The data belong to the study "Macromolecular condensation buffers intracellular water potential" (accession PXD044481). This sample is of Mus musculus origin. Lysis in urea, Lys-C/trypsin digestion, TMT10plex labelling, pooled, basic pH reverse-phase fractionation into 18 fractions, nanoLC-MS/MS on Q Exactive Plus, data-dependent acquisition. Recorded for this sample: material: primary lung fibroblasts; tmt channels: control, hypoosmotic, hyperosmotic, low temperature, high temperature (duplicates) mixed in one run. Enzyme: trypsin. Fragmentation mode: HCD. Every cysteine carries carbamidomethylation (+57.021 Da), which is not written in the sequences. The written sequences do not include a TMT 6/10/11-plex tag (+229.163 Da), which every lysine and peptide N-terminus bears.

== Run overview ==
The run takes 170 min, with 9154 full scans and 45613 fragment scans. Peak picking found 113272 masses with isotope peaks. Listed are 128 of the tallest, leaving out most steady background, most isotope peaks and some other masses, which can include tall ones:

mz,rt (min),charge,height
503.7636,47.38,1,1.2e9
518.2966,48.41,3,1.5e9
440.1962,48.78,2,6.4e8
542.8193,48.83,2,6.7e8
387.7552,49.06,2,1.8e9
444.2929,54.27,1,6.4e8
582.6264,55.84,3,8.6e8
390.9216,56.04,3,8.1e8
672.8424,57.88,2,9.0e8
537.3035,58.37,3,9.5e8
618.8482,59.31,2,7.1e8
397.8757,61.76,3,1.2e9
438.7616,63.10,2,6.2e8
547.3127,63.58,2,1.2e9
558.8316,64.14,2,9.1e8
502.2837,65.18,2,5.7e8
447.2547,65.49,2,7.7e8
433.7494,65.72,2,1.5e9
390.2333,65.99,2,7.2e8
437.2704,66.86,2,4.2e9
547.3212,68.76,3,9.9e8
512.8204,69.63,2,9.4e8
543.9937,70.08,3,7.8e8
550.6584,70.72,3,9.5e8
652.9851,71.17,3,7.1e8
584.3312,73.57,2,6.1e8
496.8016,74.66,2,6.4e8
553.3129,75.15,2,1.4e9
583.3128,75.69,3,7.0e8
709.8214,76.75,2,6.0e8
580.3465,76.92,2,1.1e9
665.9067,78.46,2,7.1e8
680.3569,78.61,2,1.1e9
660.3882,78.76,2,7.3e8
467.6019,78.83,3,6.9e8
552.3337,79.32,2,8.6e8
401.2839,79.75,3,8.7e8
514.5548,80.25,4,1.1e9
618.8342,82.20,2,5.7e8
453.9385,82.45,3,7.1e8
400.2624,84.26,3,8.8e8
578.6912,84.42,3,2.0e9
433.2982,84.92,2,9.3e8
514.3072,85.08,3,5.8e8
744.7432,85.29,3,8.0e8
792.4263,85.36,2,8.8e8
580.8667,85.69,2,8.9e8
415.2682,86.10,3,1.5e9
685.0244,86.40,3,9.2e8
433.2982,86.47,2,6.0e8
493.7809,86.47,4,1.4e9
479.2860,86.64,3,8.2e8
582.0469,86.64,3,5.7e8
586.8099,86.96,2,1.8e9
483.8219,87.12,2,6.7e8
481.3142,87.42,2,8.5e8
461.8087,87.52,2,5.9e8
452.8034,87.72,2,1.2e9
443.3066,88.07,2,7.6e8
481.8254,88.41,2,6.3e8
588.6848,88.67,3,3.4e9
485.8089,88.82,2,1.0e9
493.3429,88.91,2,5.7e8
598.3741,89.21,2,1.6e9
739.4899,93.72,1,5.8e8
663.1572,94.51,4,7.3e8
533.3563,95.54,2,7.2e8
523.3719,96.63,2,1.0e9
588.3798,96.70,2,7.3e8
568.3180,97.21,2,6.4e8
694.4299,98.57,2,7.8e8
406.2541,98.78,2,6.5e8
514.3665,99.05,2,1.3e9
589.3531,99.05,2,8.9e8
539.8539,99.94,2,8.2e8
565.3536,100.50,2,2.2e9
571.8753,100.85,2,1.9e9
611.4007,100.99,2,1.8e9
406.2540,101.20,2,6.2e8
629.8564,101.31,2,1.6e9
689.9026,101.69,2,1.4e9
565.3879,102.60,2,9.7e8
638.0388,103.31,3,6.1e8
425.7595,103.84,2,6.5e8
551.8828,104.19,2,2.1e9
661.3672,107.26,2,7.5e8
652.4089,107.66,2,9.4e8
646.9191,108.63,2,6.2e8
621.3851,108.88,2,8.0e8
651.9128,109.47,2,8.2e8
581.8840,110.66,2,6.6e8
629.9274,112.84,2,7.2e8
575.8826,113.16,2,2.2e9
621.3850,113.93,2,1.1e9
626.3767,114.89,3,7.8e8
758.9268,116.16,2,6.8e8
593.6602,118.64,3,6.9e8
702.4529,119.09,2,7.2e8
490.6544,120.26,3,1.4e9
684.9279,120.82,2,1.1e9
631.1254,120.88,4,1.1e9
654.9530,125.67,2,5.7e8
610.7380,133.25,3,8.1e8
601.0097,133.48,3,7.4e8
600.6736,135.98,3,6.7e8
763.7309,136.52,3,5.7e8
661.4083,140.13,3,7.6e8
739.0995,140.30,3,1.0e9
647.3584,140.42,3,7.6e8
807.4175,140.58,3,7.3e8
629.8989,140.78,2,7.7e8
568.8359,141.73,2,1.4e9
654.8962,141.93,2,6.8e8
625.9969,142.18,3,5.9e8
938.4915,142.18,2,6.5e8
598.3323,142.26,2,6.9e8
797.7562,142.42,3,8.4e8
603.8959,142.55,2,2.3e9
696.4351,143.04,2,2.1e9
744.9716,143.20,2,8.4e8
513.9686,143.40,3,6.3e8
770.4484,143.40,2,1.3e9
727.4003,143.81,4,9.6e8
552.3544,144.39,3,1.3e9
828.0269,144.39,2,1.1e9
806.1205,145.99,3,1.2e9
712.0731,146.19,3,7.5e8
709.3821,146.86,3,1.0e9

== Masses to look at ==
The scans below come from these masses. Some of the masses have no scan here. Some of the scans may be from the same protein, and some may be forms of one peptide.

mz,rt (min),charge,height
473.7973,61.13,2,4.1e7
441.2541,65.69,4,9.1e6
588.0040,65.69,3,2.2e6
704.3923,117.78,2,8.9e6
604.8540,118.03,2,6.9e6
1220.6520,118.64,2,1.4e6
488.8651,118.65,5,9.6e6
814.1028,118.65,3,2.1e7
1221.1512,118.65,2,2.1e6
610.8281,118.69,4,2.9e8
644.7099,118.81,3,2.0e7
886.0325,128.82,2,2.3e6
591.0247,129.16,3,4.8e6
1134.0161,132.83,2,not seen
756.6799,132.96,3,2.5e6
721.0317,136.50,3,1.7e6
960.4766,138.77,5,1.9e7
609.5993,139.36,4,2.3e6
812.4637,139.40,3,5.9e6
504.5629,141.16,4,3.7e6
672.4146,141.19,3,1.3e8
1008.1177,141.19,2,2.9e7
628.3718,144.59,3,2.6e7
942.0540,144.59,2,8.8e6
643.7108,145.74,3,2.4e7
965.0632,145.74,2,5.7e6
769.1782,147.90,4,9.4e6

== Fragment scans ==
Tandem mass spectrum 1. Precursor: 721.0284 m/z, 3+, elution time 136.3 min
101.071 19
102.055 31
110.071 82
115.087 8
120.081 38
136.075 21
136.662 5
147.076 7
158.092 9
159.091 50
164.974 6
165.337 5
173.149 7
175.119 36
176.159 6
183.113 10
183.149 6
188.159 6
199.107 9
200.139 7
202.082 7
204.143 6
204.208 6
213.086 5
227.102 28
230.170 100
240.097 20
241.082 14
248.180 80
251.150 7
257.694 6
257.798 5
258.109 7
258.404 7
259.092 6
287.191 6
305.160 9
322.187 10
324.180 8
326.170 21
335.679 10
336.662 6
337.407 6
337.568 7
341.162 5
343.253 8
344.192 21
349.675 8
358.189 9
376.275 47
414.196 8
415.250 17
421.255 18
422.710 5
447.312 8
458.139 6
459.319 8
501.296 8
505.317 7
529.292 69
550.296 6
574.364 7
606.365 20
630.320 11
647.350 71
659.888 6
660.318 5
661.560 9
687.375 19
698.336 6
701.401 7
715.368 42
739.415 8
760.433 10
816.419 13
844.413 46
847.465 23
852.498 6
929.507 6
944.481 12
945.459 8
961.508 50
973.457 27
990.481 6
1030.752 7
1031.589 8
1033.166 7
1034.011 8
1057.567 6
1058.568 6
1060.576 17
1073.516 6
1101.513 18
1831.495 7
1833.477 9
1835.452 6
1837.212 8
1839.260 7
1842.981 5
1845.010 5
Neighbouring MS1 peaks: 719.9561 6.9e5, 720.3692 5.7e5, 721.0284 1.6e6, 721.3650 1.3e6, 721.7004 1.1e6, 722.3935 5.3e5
Peak identities: 175.119: y1 +R | 322.187: y2 +F | 421.255: y3 +V | 550.296: y4 +E | 647.350: y5 +P | 324.180: y5^2 | 760.433: y6 +L | 847.465: y7 +S | 961.508: y8 +N | 1060.576: y9 +V | 287.191: b1 +G | 415.250: b2 +Q | 529.292: b3 +N | 715.368: b4 +W | 844.413: b5 +E | 973.457: b6 +E | 1101.513: b7 +Q | 158.092: y1-17 | 305.160: y2-17 | 630.320: y5-17 | 944.481: y8-17 | 501.296: a3 | 687.375: a4 | 816.419: a5 | 945.459: a6 | 1073.516: a7 | 326.170: internal PEV | 101.071: Imm-Q | 102.055: Imm-E | 120.081: Imm-F | 159.091: Imm-W | 230.170: whole tag
Putative peptide: GQNWEEQVNSLPEVFR (0.90)
From: Protein-L-histidine N-pros-methyltransferase (Mettl9, Q9EPL4)

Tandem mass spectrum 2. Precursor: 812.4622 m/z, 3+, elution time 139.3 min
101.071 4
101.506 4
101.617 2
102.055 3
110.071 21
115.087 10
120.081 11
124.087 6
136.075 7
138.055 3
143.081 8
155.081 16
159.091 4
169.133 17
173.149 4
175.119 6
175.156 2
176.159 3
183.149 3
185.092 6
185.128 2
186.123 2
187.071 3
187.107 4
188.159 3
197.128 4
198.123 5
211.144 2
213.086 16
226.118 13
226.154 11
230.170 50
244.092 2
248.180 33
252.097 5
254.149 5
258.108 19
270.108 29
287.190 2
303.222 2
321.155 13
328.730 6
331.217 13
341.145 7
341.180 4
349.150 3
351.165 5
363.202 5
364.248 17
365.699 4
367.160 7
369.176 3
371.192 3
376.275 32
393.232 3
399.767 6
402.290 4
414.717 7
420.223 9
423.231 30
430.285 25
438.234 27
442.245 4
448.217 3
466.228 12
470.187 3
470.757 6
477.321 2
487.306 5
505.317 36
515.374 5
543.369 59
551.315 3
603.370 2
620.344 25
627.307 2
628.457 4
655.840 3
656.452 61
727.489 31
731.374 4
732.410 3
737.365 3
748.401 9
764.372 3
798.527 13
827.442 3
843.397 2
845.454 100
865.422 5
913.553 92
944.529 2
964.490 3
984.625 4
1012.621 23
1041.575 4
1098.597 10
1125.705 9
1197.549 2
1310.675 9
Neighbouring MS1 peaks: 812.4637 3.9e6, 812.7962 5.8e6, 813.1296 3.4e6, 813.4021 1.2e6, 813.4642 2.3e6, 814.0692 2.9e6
Peak identities: 376.275: y1 +K | 505.317: y2 +E | 620.344: y3 +D | 748.401: y4 +Q | 845.454: y5 +P | 423.231: y5^2 | 944.529: y6 +V | 1041.575: y7 +P | 1098.597: y8 +G | 1310.675: y10 +PD | 655.840: y10^2 | 331.217: b1 +T | 430.285: b2 +V | 543.369: b3 +L | 656.452: b4 +I | 727.489: b5 +A | 798.527: b6 +A | 913.553: b7 +D | 1012.621: b8 +V | 1125.705: b9 +L | 487.306: y2-18 | 731.374: y4-17 | 365.699: y4-18^2 | 827.442: y5-18 | 414.717: y5-17^2 | 303.222: a1 | 402.290: a2 | 515.374: a3 | 628.457: a4 | 984.625: a8 | 115.087: internal AA-28 | 143.081: internal AA | 155.081: internal GP | 169.133: internal PV-28 | 183.149: internal LP-28 | 185.092: internal PD-28 | 185.128: internal IA | 187.071: internal AD | 197.128: internal PV | 198.123: internal PQ-28 | 211.144: internal LP | 213.086: internal PD | 226.118: internal PQ | 244.092: internal QD | 254.149: internal GPV | 258.108: internal AAD | 270.108: internal PDG | 341.145: internal PQD | 367.160: internal PDGP | 369.176: internal DGPV | 371.192: internal IAAD | 466.228: internal PDGPV | 470.187: internal PQDE | 101.071: Imm-Q | 102.055: Imm-E | 230.170: whole tag
Putative peptide: TVLIAADVLPDGPVPQDEK (0.99)
From: Coiled-coil domain-containing protein 134 (Ccdc134, Q8C7V8)

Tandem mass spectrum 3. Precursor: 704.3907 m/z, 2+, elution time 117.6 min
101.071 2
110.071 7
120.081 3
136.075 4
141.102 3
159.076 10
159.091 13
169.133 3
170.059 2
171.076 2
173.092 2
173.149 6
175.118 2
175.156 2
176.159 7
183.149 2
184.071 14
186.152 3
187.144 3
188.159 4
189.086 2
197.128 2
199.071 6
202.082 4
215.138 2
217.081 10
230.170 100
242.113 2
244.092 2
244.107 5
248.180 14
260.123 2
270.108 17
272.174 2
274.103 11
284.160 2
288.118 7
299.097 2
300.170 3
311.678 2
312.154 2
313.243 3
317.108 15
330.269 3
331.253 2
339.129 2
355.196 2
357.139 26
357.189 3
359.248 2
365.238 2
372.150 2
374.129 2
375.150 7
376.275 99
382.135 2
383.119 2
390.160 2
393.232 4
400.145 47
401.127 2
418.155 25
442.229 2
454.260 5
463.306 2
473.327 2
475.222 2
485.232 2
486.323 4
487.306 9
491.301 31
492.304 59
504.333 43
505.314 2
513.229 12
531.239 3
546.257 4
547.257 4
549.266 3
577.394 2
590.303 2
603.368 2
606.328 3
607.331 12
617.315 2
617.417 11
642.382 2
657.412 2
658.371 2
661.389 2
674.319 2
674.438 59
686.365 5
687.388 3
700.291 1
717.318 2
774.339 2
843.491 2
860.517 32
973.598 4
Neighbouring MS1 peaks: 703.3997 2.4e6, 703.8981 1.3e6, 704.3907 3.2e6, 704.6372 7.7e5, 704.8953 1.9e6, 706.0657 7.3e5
Peak identities: nothing assigned
Putative peptide: not identified

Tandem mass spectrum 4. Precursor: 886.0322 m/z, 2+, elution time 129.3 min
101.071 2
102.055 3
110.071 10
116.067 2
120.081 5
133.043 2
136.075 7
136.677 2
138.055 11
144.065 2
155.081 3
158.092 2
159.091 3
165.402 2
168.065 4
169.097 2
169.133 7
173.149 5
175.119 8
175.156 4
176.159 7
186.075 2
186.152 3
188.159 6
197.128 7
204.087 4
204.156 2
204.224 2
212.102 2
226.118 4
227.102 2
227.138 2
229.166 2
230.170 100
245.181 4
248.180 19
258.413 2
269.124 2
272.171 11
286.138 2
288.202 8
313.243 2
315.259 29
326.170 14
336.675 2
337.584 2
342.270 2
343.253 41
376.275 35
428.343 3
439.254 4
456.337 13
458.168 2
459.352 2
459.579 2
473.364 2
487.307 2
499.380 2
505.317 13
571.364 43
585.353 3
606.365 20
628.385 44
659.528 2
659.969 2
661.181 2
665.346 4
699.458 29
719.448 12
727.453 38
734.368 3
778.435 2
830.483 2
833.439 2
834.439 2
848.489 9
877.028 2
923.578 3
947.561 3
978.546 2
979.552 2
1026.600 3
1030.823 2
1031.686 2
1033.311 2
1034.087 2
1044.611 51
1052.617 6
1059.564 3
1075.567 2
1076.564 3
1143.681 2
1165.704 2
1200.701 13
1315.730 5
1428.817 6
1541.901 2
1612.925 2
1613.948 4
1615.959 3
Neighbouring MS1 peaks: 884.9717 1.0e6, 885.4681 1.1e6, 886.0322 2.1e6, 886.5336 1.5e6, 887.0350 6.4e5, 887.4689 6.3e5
Peak identities: 376.275: y1 +K | 505.317: y2 +E | 606.365: y3 +T | 719.448: y4 +I | 848.489: y5 +E | 947.561: y6 +V | 1044.611: y7 +P | 1143.681: y8 +V | 1200.701: y9 +G | 1315.730: y10 +D | 1428.817: y11 +I | 343.253: b1 +I | 456.337: b2 +I | 571.364: b3 +D | 628.385: b4 +G | 727.453: b5 +V | 923.578: b7 +PV | 1052.617: b8 +E | 1165.704: b9 +I | 487.307: y2-18 | 830.483: y5-18 | 1026.600: y7-18 | 315.259: a1 | 428.343: a2 | 699.458: a5 | 877.028: precursor-18^2 | 169.133: internal VP-28 | 197.128: internal VP | 286.138: internal IDG | 326.170: internal PVE | 439.254: internal PVEI | 102.055: Imm-E | 230.170: whole tag
Putative peptide: IIDGVPVEITEK (0.99)
From: Periostin (Postn, Q62009)

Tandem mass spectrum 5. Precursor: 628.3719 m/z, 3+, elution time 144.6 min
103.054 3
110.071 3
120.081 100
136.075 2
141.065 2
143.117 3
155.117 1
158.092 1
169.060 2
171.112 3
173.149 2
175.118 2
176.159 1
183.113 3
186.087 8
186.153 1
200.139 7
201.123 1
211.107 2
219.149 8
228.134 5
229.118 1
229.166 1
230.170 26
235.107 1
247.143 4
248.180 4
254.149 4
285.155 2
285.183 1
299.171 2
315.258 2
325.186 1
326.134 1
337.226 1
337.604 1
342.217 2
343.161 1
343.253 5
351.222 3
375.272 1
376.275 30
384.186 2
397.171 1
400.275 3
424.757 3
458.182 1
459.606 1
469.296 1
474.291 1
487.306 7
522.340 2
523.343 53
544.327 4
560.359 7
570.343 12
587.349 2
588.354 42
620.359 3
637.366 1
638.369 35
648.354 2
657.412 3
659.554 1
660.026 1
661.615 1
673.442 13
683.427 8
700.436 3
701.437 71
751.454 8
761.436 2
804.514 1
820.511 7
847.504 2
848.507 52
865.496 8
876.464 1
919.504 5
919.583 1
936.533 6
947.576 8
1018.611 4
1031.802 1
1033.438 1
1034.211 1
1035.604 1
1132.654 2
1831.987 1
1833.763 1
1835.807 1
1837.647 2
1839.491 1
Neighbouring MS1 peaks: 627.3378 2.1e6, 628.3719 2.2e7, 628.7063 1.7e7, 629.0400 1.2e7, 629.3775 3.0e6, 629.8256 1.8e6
Peak identities: 376.275: y1 +K | 523.343: y2 +F | 638.369: y3 +D | 751.454: y4 +L | 865.496: y5 +N | 936.533: y6 +A | 1035.604: y7 +V | 343.253: b1 +L | 400.275: b2 +G | 487.306: b3 +S | 588.354: b4 +T | 701.437: b5 +I | 848.507: b6 +F | 947.576: b7 +V | 1018.611: b8 +A | 1132.654: b9 +N | 620.359: y3-18 | 919.504: y6-17 | 469.296: b3-18 | 570.343: b4-18 | 683.427: b5-18 | 315.258: a1 | 560.359: a4 | 673.442: a5 | 820.511: a6 | 919.583: a7 | 143.117: internal VA-28 | 158.092: internal AN-28 | 171.112: internal VA | 186.087: internal AN | 200.139: internal NL-28 | 201.123: internal LD-28 | 219.149: internal FV-28 | 228.134: internal NL | 229.118: internal LD | 247.143: internal FV | 285.155: internal VAN | 299.171: internal ANL | 343.161: internal NLD | 120.081: Imm-F | 230.170: whole tag
Putative peptide: LGSTIFVANLDFK (0.99)
From: Myelin expression factor 2 (Myef2, Q8C854)

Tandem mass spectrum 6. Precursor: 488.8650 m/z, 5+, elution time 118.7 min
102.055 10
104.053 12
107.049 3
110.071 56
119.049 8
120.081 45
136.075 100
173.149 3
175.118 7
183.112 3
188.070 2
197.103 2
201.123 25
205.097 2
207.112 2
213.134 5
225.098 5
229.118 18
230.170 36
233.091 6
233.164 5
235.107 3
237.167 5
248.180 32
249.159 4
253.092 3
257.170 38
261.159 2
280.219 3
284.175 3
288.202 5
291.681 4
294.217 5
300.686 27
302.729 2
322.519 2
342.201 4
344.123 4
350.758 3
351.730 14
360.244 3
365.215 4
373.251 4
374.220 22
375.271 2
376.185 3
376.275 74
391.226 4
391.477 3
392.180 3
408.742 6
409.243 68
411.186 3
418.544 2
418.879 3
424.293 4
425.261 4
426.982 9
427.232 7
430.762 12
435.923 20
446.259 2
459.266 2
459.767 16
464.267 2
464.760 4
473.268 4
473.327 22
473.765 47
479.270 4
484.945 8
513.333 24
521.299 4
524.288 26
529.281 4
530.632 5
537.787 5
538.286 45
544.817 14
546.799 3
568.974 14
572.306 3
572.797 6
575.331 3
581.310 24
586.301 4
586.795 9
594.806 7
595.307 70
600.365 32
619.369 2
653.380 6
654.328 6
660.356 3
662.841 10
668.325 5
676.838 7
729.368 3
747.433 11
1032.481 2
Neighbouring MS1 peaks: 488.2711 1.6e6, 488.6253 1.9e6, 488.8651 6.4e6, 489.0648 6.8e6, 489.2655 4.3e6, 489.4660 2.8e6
Peak identities: 376.275: y1 +K | 513.333: y2 +H | 257.170: y2^2 | 600.365: y3 +S | 300.686: y3^2 | 747.433: y4 +F | 374.220: y4^2 | 430.762: y5^2 +L | 544.817: y7^2 +LD | 294.217: b1^2 +K | 351.730: b2^2 +D | 409.243: b3^2 +D | 473.765: b4^2 +E | 538.286: b5^2 +E | 595.307: b6^2 +N | 676.838: b7^2 +Y | 291.681: y3-18^2 | 365.215: y4-18^2 | 479.270: y6-18^2 | 464.760: b4-18^2 | 529.281: b5-18^2 | 586.301: b6-18^2 | 586.795: b6-17^2 | 668.325: b7-17^2 | 197.103: internal SH-28 | 201.123: internal LD-28 | 207.112: internal FS-28 | 225.098: internal SH | 229.118: internal LD | 233.164: internal LF-28 | 235.107: internal FS | 261.159: internal LF | 342.201: internal LDL | 376.185: internal DLF | 392.180: internal YLD | 102.055: Imm-E | 110.071: Imm-H | 120.081: Imm-F | 136.075: Imm-Y | 230.170: whole tag
Putative peptide: KDDEENYLDLFSHK (0.99)
From: KH domain-containing, RNA-binding, signal transduction-associated protein 1 (Khdrbs1, Q60749)

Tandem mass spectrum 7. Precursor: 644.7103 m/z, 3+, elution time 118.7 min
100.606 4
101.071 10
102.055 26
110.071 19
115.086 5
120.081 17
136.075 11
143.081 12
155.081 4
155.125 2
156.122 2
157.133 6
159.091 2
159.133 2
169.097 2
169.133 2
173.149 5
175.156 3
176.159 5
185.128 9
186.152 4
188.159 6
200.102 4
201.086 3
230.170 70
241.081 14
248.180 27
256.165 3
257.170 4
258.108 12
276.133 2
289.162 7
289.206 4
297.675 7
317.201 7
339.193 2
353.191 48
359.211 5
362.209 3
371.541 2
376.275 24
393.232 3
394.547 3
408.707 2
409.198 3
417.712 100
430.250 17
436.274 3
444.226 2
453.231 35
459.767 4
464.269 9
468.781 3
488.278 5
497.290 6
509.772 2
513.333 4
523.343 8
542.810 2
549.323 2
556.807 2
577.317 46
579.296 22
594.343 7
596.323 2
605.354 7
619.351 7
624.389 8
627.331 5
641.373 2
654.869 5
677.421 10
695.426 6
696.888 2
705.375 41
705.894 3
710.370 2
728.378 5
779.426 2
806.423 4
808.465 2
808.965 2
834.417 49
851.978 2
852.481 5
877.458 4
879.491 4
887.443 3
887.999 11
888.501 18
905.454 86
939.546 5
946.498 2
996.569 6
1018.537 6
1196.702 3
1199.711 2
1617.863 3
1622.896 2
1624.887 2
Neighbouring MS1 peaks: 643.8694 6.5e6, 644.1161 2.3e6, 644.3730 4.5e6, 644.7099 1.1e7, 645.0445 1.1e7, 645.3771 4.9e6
Peak identities: 376.275: y1 +K | 523.343: y2 +F | 624.389: y3 +T | 695.426: y4 +A | 939.546: y6 +PF | 996.569: y7 +G | 677.421: y8^2 +K | 808.465: y10^2 +FD | 317.201: b1 +S | 464.269: b2 +F | 579.296: b3 +D | 468.781: b4^2 +K | 497.290: b5^2 +G | 619.351: b7^2 +PF | 654.869: b8^2 +A | 289.206: a1 | 436.274: a2 | 120.081: Imm-F | 230.170: whole tag | 808.965: y10^2 M+1
Putative peptide: SFDKGPFATFK (0.99)
From: WD repeat-containing protein 82 (Wdr82, Q8BFQ4)

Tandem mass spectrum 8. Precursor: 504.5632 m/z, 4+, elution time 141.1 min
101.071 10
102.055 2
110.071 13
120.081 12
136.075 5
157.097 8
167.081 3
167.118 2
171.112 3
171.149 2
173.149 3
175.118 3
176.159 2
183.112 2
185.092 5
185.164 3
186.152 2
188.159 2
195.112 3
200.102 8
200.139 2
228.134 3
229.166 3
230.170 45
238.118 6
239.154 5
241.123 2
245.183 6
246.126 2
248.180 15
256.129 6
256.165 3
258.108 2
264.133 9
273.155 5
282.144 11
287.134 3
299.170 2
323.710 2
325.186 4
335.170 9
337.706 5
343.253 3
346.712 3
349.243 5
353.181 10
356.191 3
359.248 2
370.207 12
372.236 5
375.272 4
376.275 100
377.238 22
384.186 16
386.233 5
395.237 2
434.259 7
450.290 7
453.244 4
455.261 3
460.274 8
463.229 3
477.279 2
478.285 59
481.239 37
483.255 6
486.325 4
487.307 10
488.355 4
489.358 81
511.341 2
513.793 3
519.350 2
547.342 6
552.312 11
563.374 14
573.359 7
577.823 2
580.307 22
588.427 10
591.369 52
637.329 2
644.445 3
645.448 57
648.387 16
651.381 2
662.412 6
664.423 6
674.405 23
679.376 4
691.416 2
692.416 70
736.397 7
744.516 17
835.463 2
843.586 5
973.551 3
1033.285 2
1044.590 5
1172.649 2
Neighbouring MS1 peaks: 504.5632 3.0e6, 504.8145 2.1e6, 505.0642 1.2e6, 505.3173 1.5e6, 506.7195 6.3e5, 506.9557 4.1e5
Peak identities: 376.275: y1 +K | 489.358: y2 +L | 245.183: y2^2 | 588.427: y3 +V | 645.448: y4 +G | 744.516: y5 +V | 843.586: y6 +V | 486.325: y7^2 +Q | 662.412: y11^2 | 377.238: b1 +F | 478.285: b2 +T | 591.369: b3 +I | 692.416: b4 +T | 973.551: b7 +PPS | 1044.590: b8 +A | 1172.649: b9 +Q | 359.248: y1-17 | 460.274: b2-18 | 573.359: b3-18 | 674.405: b4-18 | 349.243: a1 | 450.290: a2 | 563.374: a3 | 664.423: a4 | 157.097: internal VG | 167.081: internal PS-18 | 167.118: internal PP-28 | 185.092: internal PS | 195.112: internal PP | 200.102: internal AQ | 200.139: internal QV-28 | 228.134: internal QV | 238.118: internal PSA-18 | 256.129: internal PSA | 256.165: internal VVG | 264.133: internal PPS-18 | 282.144: internal PPS | 287.134: internal SAQ | 299.170: internal AQV | 353.181: internal PPSA | 384.186: internal PSAQ | 481.239: internal PPSAQ | 483.255: internal PSAQV | 580.307: internal PPSAQV | 101.071: Imm-Q | 120.081: Imm-F | 230.170: whole tag
Putative peptide: FTITPPSAQVVGVLK (0.99)
From: F-actin-capping protein subunit alpha-1 (Capza1, P47753)

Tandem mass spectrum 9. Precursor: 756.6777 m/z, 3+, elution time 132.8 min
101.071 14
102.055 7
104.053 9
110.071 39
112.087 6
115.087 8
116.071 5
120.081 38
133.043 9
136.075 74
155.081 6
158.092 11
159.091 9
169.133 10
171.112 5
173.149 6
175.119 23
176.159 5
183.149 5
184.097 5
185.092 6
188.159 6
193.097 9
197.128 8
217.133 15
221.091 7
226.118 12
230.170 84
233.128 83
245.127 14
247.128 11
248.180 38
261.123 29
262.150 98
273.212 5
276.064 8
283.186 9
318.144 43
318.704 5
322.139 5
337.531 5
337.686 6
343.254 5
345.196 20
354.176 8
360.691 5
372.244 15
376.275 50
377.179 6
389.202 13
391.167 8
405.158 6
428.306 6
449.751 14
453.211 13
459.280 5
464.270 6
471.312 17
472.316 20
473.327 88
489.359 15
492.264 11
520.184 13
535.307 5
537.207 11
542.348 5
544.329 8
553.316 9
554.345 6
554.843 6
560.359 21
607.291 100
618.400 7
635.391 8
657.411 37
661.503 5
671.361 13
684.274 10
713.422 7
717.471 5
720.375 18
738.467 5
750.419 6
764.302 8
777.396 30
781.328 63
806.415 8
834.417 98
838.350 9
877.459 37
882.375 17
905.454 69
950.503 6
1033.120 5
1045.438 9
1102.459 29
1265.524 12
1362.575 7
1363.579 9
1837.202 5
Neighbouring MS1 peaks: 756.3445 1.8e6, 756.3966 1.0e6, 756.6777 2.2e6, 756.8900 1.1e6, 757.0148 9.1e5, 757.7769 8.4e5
Peak identities: 175.119: y1 +R | 262.150: y2 +S | 377.179: y3 +D | 537.207: y4 +C | 684.274: y5 +F | 781.328: y6 +P | 391.167: y6^2 | 882.375: y7 +T | 1045.438: y8 +Y | 1102.459: y9 +G | 1265.524: y10 +Y | 1362.575: y11 +P | 345.196: b1 +D | 492.264: b2 +F | 607.291: b3 +D | 720.375: b4 +L | 777.396: b5 +G | 834.417: b6 +G | 905.454: b7 +A | 158.092: y1-17 | 245.127: y2-17 | 520.184: y4-17 | 764.302: y6-17 | 464.270: a2 | 877.459: a7 | 171.112: internal LG | 193.097: internal YG-28 | 221.091: internal YG | 226.118: internal GAP | 233.128: internal PY-28 | 261.123: internal PY | 276.064: internal CD | 318.144: internal PYG | 322.139: internal GYT | 405.158: internal PFC | 112.087: Imm-R-17 | 120.081: Imm-F | 133.043: Imm-C(cam) | 136.075: Imm-Y | 230.170: whole tag | 1363.579: y11 M+1
Putative peptide: DFDLGGAPYGYTPFCDSR at M+1 (0.99)
From: UDP-glucose:glycoprotein glucosyltransferase 1 (Uggt2, E9Q4X2)

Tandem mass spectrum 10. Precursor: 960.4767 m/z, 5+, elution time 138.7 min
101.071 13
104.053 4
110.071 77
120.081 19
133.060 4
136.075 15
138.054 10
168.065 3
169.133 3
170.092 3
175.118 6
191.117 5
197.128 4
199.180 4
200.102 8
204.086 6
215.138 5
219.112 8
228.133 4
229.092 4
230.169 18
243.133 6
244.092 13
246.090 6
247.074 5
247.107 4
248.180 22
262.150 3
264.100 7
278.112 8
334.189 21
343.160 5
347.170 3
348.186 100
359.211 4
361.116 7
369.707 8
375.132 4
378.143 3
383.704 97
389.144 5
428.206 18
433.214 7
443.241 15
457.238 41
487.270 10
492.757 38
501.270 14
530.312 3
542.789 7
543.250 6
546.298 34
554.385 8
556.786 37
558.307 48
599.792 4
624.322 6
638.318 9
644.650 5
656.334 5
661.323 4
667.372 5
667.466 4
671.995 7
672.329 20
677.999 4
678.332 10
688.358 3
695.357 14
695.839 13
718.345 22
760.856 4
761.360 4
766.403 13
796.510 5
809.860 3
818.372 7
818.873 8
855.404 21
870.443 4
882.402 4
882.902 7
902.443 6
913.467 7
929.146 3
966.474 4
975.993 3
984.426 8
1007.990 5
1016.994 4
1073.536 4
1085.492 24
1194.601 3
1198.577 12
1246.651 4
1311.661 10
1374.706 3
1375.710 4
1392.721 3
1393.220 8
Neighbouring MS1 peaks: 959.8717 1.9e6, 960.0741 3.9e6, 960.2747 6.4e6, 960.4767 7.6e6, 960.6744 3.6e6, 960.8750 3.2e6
Peak identities: 175.118: y1 +R | 262.150: y2 +S | 433.214: y4 +GN | 546.298: y5 +L | 661.323: y6 +D | 718.345: y7 +G | 855.404: y8 +H | 428.206: y8^2 | 1085.492: y10 +TE | 543.250: y10^2 | 1198.577: y11 +I | 599.792: y11^2 | 1311.661: y12 +L | 656.334: y12^2 | 1392.721: y23^2 | 359.211: b1 +E | 487.270: b3 +GA | 558.307: b4 +A | 348.186: b5^2 +H | 766.403: b6 +A | 383.704: b6^2 | 913.467: b7 +F | 457.238: b7^2 | 492.757: b8^2 +A | 556.786: b9^2 +Q | 638.318: b10^2 +Y | 760.856: b12^2 +NM | 818.372: b13^2 +D | 882.402: b14^2 +Q | 809.860: b13-17^2 | 530.312: a4 | 169.133: internal PV-28 | 191.117: internal AF-28 | 197.128: internal PV | 200.102: internal AQ | 215.138: internal IT | 219.112: internal AF | 228.133: internal QV | 243.133: internal IE | 244.092: internal DQ | 246.090: internal NM | 247.074: internal MD | 278.112: internal YN | 343.160: internal DQV | 347.170: internal FAQ | 361.116: internal NMD | 375.132: internal MDQ | 554.385: internal PVK | 667.466: internal PVKI | 796.510: internal PVKIE | 101.071: Imm-Q | 104.053: Imm-M | 110.071: Imm-H | 120.081: Imm-F | 136.075: Imm-Y | 230.169: whole tag | 761.360: b12^2 M+1 | 818.873: b13^2 M+1 | 882.902: b14^2 M+1 | 1393.220: y23^2 M+1
Putative peptide: EGAAHAFAQYNMDQFTPVKIEGYDDQVLITEHGDLGNSR at M+3 (0.95)
From: F-actin-capping protein subunit alpha-1 (Capza1, P47753)

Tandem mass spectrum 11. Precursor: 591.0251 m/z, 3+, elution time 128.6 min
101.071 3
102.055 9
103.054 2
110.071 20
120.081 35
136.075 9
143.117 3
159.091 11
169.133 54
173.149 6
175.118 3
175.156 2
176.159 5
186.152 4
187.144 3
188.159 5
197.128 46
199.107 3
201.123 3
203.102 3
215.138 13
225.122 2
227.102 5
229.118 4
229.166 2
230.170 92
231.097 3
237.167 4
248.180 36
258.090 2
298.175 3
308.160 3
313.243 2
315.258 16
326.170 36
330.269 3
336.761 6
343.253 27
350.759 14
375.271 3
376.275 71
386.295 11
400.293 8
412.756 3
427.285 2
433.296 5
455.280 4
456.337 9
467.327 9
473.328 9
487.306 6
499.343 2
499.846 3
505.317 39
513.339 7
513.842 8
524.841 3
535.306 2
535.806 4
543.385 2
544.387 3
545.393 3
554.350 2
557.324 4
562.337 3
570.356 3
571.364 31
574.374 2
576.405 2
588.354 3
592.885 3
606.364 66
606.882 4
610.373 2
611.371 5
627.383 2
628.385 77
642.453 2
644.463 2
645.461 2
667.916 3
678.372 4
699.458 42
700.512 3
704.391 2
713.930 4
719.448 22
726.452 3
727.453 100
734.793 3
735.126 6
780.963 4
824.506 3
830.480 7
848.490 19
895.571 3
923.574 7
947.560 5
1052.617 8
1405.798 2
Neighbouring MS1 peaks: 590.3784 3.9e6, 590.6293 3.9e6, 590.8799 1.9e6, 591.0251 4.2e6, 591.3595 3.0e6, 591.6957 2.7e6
Same neutral mass as scan 4, at another charge. The peaks in common include scan 4's b7, b8, y1, y2, y3, y4, y5 and y6.
Peak identities: 376.275: y1 +K | 505.317: y2 +E | 606.364: y3 +T | 719.448: y4 +I | 848.490: y5 +E | 947.560: y6 +V | 343.253: b1 +I | 456.337: b2 +I | 571.364: b3 +D | 628.385: b4 +G | 727.453: b5 +V | 824.506: b6 +P | 923.574: b7 +V | 1052.617: b8 +E | 487.306: y2-18 | 588.354: y3-18 | 830.480: y5-18 | 610.373: b4-18 | 315.258: a1 | 699.458: a5 | 169.133: internal VP-28 | 187.144: internal IT-28 | 197.128: internal VP | 201.123: internal ID-28 | 203.102: internal TE-28 | 215.138: internal IT | 229.118: internal ID | 231.097: internal TE | 308.160: internal PVE-18 | 326.170: internal PVE | 102.055: Imm-E | 230.170: whole tag
Putative peptide: IIDGVPVEITEK (0.99)
From: Periostin (Postn, Q62009)

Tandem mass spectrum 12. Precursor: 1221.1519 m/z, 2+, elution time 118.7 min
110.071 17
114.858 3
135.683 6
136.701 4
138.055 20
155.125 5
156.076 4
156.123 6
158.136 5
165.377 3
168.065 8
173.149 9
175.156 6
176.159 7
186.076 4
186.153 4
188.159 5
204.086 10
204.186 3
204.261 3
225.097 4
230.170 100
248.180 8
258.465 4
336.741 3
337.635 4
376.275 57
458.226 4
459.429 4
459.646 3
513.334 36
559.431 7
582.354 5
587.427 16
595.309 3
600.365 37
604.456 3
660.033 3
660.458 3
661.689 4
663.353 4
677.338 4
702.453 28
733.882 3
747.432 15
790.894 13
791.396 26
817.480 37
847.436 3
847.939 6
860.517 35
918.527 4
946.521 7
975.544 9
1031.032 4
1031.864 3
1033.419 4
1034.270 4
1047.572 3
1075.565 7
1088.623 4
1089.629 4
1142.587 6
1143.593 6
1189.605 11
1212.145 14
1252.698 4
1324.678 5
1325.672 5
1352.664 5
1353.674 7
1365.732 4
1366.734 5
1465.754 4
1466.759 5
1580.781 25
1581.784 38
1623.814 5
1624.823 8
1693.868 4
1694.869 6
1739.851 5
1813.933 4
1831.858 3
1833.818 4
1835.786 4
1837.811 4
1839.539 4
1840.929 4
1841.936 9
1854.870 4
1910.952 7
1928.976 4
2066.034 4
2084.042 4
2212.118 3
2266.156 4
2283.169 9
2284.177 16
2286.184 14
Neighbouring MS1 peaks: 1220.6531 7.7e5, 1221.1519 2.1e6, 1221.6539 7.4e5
Peak identities: 376.275: y1 +K | 513.334: y2 +H | 600.365: y3 +S | 747.432: y4 +F | 860.517: y5 +L | 975.544: y6 +D | 1088.623: y7 +L | 1365.732: y9 +NY | 1623.814: y11 +EE | 587.427: b1 +K | 702.453: b2 +D | 817.480: b3 +D | 946.521: b4 +E | 1075.565: b5 +E | 1189.605: b6 +N | 1352.664: b7 +Y | 1465.754: b8 +L | 1580.781: b9 +D | 790.894: b9^2 | 1693.868: b10 +L | 847.436: b10^2 | 1840.929: b11 +F | 582.354: y3-18 | 1910.952: b12-17 | 559.431: a1 | 918.527: a4 | 1047.572: a5 | 1324.678: a7 | 1212.145: precursor-17^2 | 225.097: internal SH | 110.071: Imm-H | 230.170: whole tag | 791.396: b9^2 M+1 | 847.939: b10^2 M+1 | 1089.629: y7 M+1 | 1325.672: a7 M+1 | 1353.674: b7 M+1 | 1366.734: y9 M+1 | 1466.759: b8 M+1 | 1581.784: b9 M+1 | 1624.823: y11 M+1 | 1694.869: b10 M+1 | 1841.936: b11 M+1
Putative peptide: KDDEENYLDLFSHK at M+1 (0.99)
From: KH domain-containing, RNA-binding, signal transduction-associated protein 1 (Khdrbs1, Q60749)

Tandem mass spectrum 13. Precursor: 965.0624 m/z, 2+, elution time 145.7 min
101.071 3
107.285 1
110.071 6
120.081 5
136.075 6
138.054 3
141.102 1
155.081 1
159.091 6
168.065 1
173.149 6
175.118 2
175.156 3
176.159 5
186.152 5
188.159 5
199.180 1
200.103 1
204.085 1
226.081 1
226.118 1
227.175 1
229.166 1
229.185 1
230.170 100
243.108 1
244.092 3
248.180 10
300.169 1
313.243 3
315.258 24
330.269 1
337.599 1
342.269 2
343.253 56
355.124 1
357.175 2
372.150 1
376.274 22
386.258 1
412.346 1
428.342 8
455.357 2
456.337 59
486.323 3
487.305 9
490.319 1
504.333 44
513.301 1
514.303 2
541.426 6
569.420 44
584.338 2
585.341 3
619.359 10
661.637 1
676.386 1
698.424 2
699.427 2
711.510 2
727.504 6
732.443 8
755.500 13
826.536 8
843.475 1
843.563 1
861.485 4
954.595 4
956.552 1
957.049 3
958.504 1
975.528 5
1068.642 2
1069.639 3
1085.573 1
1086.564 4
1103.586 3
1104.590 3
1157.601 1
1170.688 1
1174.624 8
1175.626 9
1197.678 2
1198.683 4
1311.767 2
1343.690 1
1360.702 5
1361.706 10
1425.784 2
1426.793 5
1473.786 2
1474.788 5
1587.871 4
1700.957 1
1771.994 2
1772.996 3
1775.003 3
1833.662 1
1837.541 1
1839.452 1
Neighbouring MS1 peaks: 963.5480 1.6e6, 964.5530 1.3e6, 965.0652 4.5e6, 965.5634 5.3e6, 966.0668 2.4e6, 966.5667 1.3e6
Peak identities: 376.274: y1 +K | 504.333: y2 +Q | 619.359: y3 +D | 732.443: y4 +L | 861.485: y5 +E | 975.528: y6 +N | 1103.586: y7 +Q | 1174.624: y8 +A | 1360.702: y9 +W | 1473.786: y10 +L | 343.253: b1 +L | 456.337: b2 +L | 569.420: b3 +L | 755.500: b4 +W | 826.536: b5 +A | 954.595: b6 +Q | 1068.642: b7 +N | 1197.678: b8 +E | 1425.784: b10 +LD | 486.323: y2-18 | 487.305: y2-17 | 843.475: y5-18 | 958.504: y6-17 | 1085.573: y7-18 | 1086.564: y7-17 | 1157.601: y8-17 | 315.258: a1 | 428.342: a2 | 541.426: a3 | 727.504: a4 | 956.552: precursor-17^2 | 199.180: internal LL-28 | 200.103: internal AQ | 226.081: internal NE-18 | 227.175: internal LL | 243.108: internal QN | 244.092: internal NE | 300.169: internal LW | 357.175: internal NEL | 372.150: internal QNE | 101.071: Imm-Q | 159.091: Imm-W | 230.170: whole tag | 1104.590: y7 M+1 | 1175.626: y8 M+1
Putative peptide: LLLWAQNELDQK (0.99)
From: Glucose-induced degradation protein 8 homolog (Gid8, Q9D7M1)

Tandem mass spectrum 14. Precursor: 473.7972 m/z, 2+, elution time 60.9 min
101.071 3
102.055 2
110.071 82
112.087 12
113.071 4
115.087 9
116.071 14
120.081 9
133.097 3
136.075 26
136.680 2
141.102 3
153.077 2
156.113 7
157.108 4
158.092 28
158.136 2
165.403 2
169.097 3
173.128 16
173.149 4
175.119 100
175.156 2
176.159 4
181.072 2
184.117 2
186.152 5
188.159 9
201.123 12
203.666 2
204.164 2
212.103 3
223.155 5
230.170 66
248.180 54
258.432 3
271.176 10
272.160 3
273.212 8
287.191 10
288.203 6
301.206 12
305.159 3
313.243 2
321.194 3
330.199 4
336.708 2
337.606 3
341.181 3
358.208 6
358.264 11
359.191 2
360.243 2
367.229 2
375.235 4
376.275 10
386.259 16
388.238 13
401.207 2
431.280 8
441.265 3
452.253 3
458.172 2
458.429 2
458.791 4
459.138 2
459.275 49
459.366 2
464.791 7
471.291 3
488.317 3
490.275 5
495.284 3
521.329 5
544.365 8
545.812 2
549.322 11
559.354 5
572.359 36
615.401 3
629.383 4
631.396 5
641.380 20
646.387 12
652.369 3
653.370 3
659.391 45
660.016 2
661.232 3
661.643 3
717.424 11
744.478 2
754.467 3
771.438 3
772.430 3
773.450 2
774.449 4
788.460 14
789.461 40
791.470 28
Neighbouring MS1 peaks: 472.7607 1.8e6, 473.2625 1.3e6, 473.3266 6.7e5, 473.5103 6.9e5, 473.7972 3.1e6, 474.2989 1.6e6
Peak identities: 175.119: y1 +R | 288.203: y2 +I | 375.235: y3 +S | 488.317: y4 +I | 559.354: y5 +A | 646.387: y6 +S | 301.206: b1 +A | 388.238: b2 +S | 459.275: b3 +A | 572.359: b4 +I | 659.391: b5 +S | 157.108: y1-18 | 158.092: y1-17 | 271.176: y2-17 | 358.208: y3-17 | 471.291: y4-17 | 441.265: b3-18 | 641.380: b5-18 | 754.467: b6-18 | 273.212: a1 | 360.243: a2 | 431.280: a3 | 544.365: a4 | 631.396: a5 | 464.791: precursor-18^2 | 272.160: internal SAI | 359.191: internal SAIS | 112.087: Imm-R-17 | 230.170: whole tag
Putative peptide: ASAISIR (0.50); alternatively ASAISLR (0.50)
Mass alone cannot separate the I and L versions.
From: PEST proteolytic signal-containing nuclear protein (Pcnp, Q6P8I4)

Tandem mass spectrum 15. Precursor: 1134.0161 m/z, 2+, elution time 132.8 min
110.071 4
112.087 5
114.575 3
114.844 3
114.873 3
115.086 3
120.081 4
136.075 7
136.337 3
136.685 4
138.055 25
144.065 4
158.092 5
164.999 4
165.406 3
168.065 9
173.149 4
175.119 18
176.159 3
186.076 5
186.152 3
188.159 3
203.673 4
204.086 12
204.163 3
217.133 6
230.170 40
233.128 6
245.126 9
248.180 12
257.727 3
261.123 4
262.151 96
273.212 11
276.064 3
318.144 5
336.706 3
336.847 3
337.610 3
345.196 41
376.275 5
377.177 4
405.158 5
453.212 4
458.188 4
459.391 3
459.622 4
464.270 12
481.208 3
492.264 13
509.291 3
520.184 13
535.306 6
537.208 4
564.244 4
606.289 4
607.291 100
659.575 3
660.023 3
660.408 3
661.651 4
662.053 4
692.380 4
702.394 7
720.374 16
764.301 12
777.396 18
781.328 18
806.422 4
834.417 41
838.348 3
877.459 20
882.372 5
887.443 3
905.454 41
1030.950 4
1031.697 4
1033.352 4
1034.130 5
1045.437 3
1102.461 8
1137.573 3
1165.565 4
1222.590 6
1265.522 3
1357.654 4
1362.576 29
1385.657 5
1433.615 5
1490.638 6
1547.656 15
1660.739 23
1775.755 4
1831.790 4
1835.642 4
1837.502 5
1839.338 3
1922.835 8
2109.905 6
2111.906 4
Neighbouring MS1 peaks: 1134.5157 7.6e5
Peak identities: 175.119: y1 +R | 262.151: y2 +S | 377.177: y3 +D | 537.208: y4 +C | 781.328: y6 +PF | 882.372: y7 +T | 1045.437: y8 +Y | 1102.461: y9 +G | 1265.522: y10 +Y | 1362.576: y11 +P | 1433.615: y12 +A | 1490.638: y13 +G | 1547.656: y14 +G | 1660.739: y15 +L | 1775.755: y16 +D | 1922.835: y17 +F | 345.196: b1 +D | 492.264: b2 +F | 607.291: b3 +D | 720.374: b4 +L | 777.396: b5 +G | 834.417: b6 +G | 905.454: b7 +A | 1165.565: b9 +PY | 1222.590: b10 +G | 1385.657: b11 +Y | 158.092: y1-17 | 245.126: y2-17 | 520.184: y4-17 | 764.301: y6-17 | 887.443: b7-18 | 464.270: a2 | 692.380: a4 | 806.422: a6 | 877.459: a7 | 1137.573: a9 | 1357.654: a11 | 233.128: internal PY-28 | 261.123: internal PY | 276.064: internal CD | 318.144: internal PYG | 405.158: internal PFC | 481.208: internal PYGY | 112.087: Imm-R-17 | 120.081: Imm-F | 136.075: Imm-Y | 230.170: whole tag
Putative peptide: DFDLGGAPYGYTPFCDSR (0.99)
From: UDP-glucose:glycoprotein glucosyltransferase 1 (Uggt2, E9Q4X2)

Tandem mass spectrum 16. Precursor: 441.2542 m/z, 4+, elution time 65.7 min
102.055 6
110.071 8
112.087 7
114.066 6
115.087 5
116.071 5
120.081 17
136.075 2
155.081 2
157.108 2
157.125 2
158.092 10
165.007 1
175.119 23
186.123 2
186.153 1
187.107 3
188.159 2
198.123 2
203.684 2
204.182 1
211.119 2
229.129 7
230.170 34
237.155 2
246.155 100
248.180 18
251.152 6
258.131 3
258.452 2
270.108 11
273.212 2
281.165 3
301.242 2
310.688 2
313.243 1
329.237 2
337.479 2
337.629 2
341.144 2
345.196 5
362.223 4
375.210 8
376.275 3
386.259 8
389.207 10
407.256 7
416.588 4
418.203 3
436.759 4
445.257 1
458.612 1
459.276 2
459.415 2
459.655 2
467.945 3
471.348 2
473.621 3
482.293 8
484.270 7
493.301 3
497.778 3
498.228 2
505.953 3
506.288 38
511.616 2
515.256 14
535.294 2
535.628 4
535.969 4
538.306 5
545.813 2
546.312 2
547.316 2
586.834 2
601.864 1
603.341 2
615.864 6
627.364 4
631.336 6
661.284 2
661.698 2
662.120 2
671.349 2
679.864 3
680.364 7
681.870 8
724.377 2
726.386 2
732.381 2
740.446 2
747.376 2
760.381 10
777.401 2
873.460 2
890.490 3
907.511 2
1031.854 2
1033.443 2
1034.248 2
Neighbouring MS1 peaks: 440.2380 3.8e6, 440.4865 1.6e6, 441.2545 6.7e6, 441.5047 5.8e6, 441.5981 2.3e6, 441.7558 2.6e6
Peak identities: 175.119: y1 +R | 246.155: y2 +A | 418.203: y4 +GD | 515.256: y5 +P | 258.131: y5^2 | 436.759: y6^2 +K | 493.301: y7^2 +I | 345.196: b1 +D | 251.152: b2^2 +R | 777.401: b4 +FE | 389.207: b4^2 | 890.490: b5 +I | 416.588: b6^3 +K | 467.945: b8^3 +PG | 506.288: b9^3 +D | 157.108: y1-18 | 158.092: y1-17 | 229.129: y2-17 | 498.228: y5-17 | 484.270: b2-17 | 631.336: b3-17 | 760.381: b4-17 | 873.460: b5-17 | 615.864: b6-17^2 | 155.081: internal PG | 270.108: internal PGD | 341.144: internal PGDA | 471.348: internal IK | 627.364: internal KPGD | 102.055: Imm-E | 112.087: Imm-R-17 | 120.081: Imm-F | 230.170: whole tag
Putative peptide: DRFEIKPGDAR (0.99)
From: UDP-glucose:glycoprotein glucosyltransferase 1 (Uggt2, E9Q4X2)

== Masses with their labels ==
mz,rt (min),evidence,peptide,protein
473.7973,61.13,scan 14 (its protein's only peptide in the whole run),ASAISIR (I or L uncertain),Pcnp (rests on one peptide)
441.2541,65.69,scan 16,DRFEIKPGDAR,Uggt2
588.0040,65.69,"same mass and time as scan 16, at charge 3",DRFEIKPGDAR,Uggt2
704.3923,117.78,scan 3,not assigned,-
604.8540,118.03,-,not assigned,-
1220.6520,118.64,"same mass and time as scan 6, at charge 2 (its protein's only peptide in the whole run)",KDDEENYLDLFSHK,Khdrbs1 (rests on one peptide)
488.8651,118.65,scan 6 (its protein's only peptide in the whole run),KDDEENYLDLFSHK,Khdrbs1 (rests on one peptide)
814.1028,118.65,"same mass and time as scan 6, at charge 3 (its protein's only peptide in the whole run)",KDDEENYLDLFSHK,Khdrbs1 (rests on one peptide)
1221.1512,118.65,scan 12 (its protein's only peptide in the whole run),KDDEENYLDLFSHK at M+1,Khdrbs1 (rests on one peptide)
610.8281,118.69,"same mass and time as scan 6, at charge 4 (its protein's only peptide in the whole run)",KDDEENYLDLFSHK,Khdrbs1 (rests on one peptide)
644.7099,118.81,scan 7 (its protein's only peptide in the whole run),SFDKGPFATFK,Wdr82 (rests on one peptide)
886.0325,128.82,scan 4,IIDGVPVEITEK,Postn
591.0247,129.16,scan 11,IIDGVPVEITEK,Postn
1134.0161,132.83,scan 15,DFDLGGAPYGYTPFCDSR,Uggt2
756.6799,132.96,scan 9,DFDLGGAPYGYTPFCDSR at M+1,Uggt2
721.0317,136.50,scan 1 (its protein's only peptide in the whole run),GQNWEEQVNSLPEVFR,Mettl9 (rests on one peptide)
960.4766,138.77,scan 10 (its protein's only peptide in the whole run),EGAAHAFAQYNMDQFTPVKIEGYDDQVLITEHGDLGNSR at M+3,Capza1 (rests on one peptide)
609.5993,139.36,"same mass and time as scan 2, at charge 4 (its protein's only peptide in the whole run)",TVLIAADVLPDGPVPQDEK,Ccdc134 (rests on one peptide)
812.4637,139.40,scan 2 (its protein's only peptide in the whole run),TVLIAADVLPDGPVPQDEK,Ccdc134 (rests on one peptide)
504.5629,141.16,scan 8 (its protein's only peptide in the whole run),FTITPPSAQVVGVLK,Capza1 (rests on one peptide)
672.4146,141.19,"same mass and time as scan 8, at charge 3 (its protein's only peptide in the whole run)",FTITPPSAQVVGVLK,Capza1 (rests on one peptide)
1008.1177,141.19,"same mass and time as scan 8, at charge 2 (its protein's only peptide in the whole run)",FTITPPSAQVVGVLK,Capza1 (rests on one peptide)
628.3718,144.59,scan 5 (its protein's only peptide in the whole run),LGSTIFVANLDFK,Myef2 (rests on one peptide)
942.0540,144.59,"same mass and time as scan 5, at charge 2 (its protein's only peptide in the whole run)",LGSTIFVANLDFK,Myef2 (rests on one peptide)
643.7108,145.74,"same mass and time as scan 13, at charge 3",LLLWAQNELDQK,Gid8
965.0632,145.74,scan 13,LLLWAQNELDQK,Gid8
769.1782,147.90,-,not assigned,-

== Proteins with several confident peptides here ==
- Scans 8 and 10: 2 peptides of F-actin-capping protein subunit alpha-1 (Capza1, P47753). These scans cover residues 48-86 and 179-193 of its 286 residues.
- Scans 9, 15 and 16: 2 peptides of UDP-glucose:glycoprotein glucosyltransferase 1 (Uggt2, E9Q4X2). These scans cover residues 359-369 and 1335-1352 of its 1504 residues.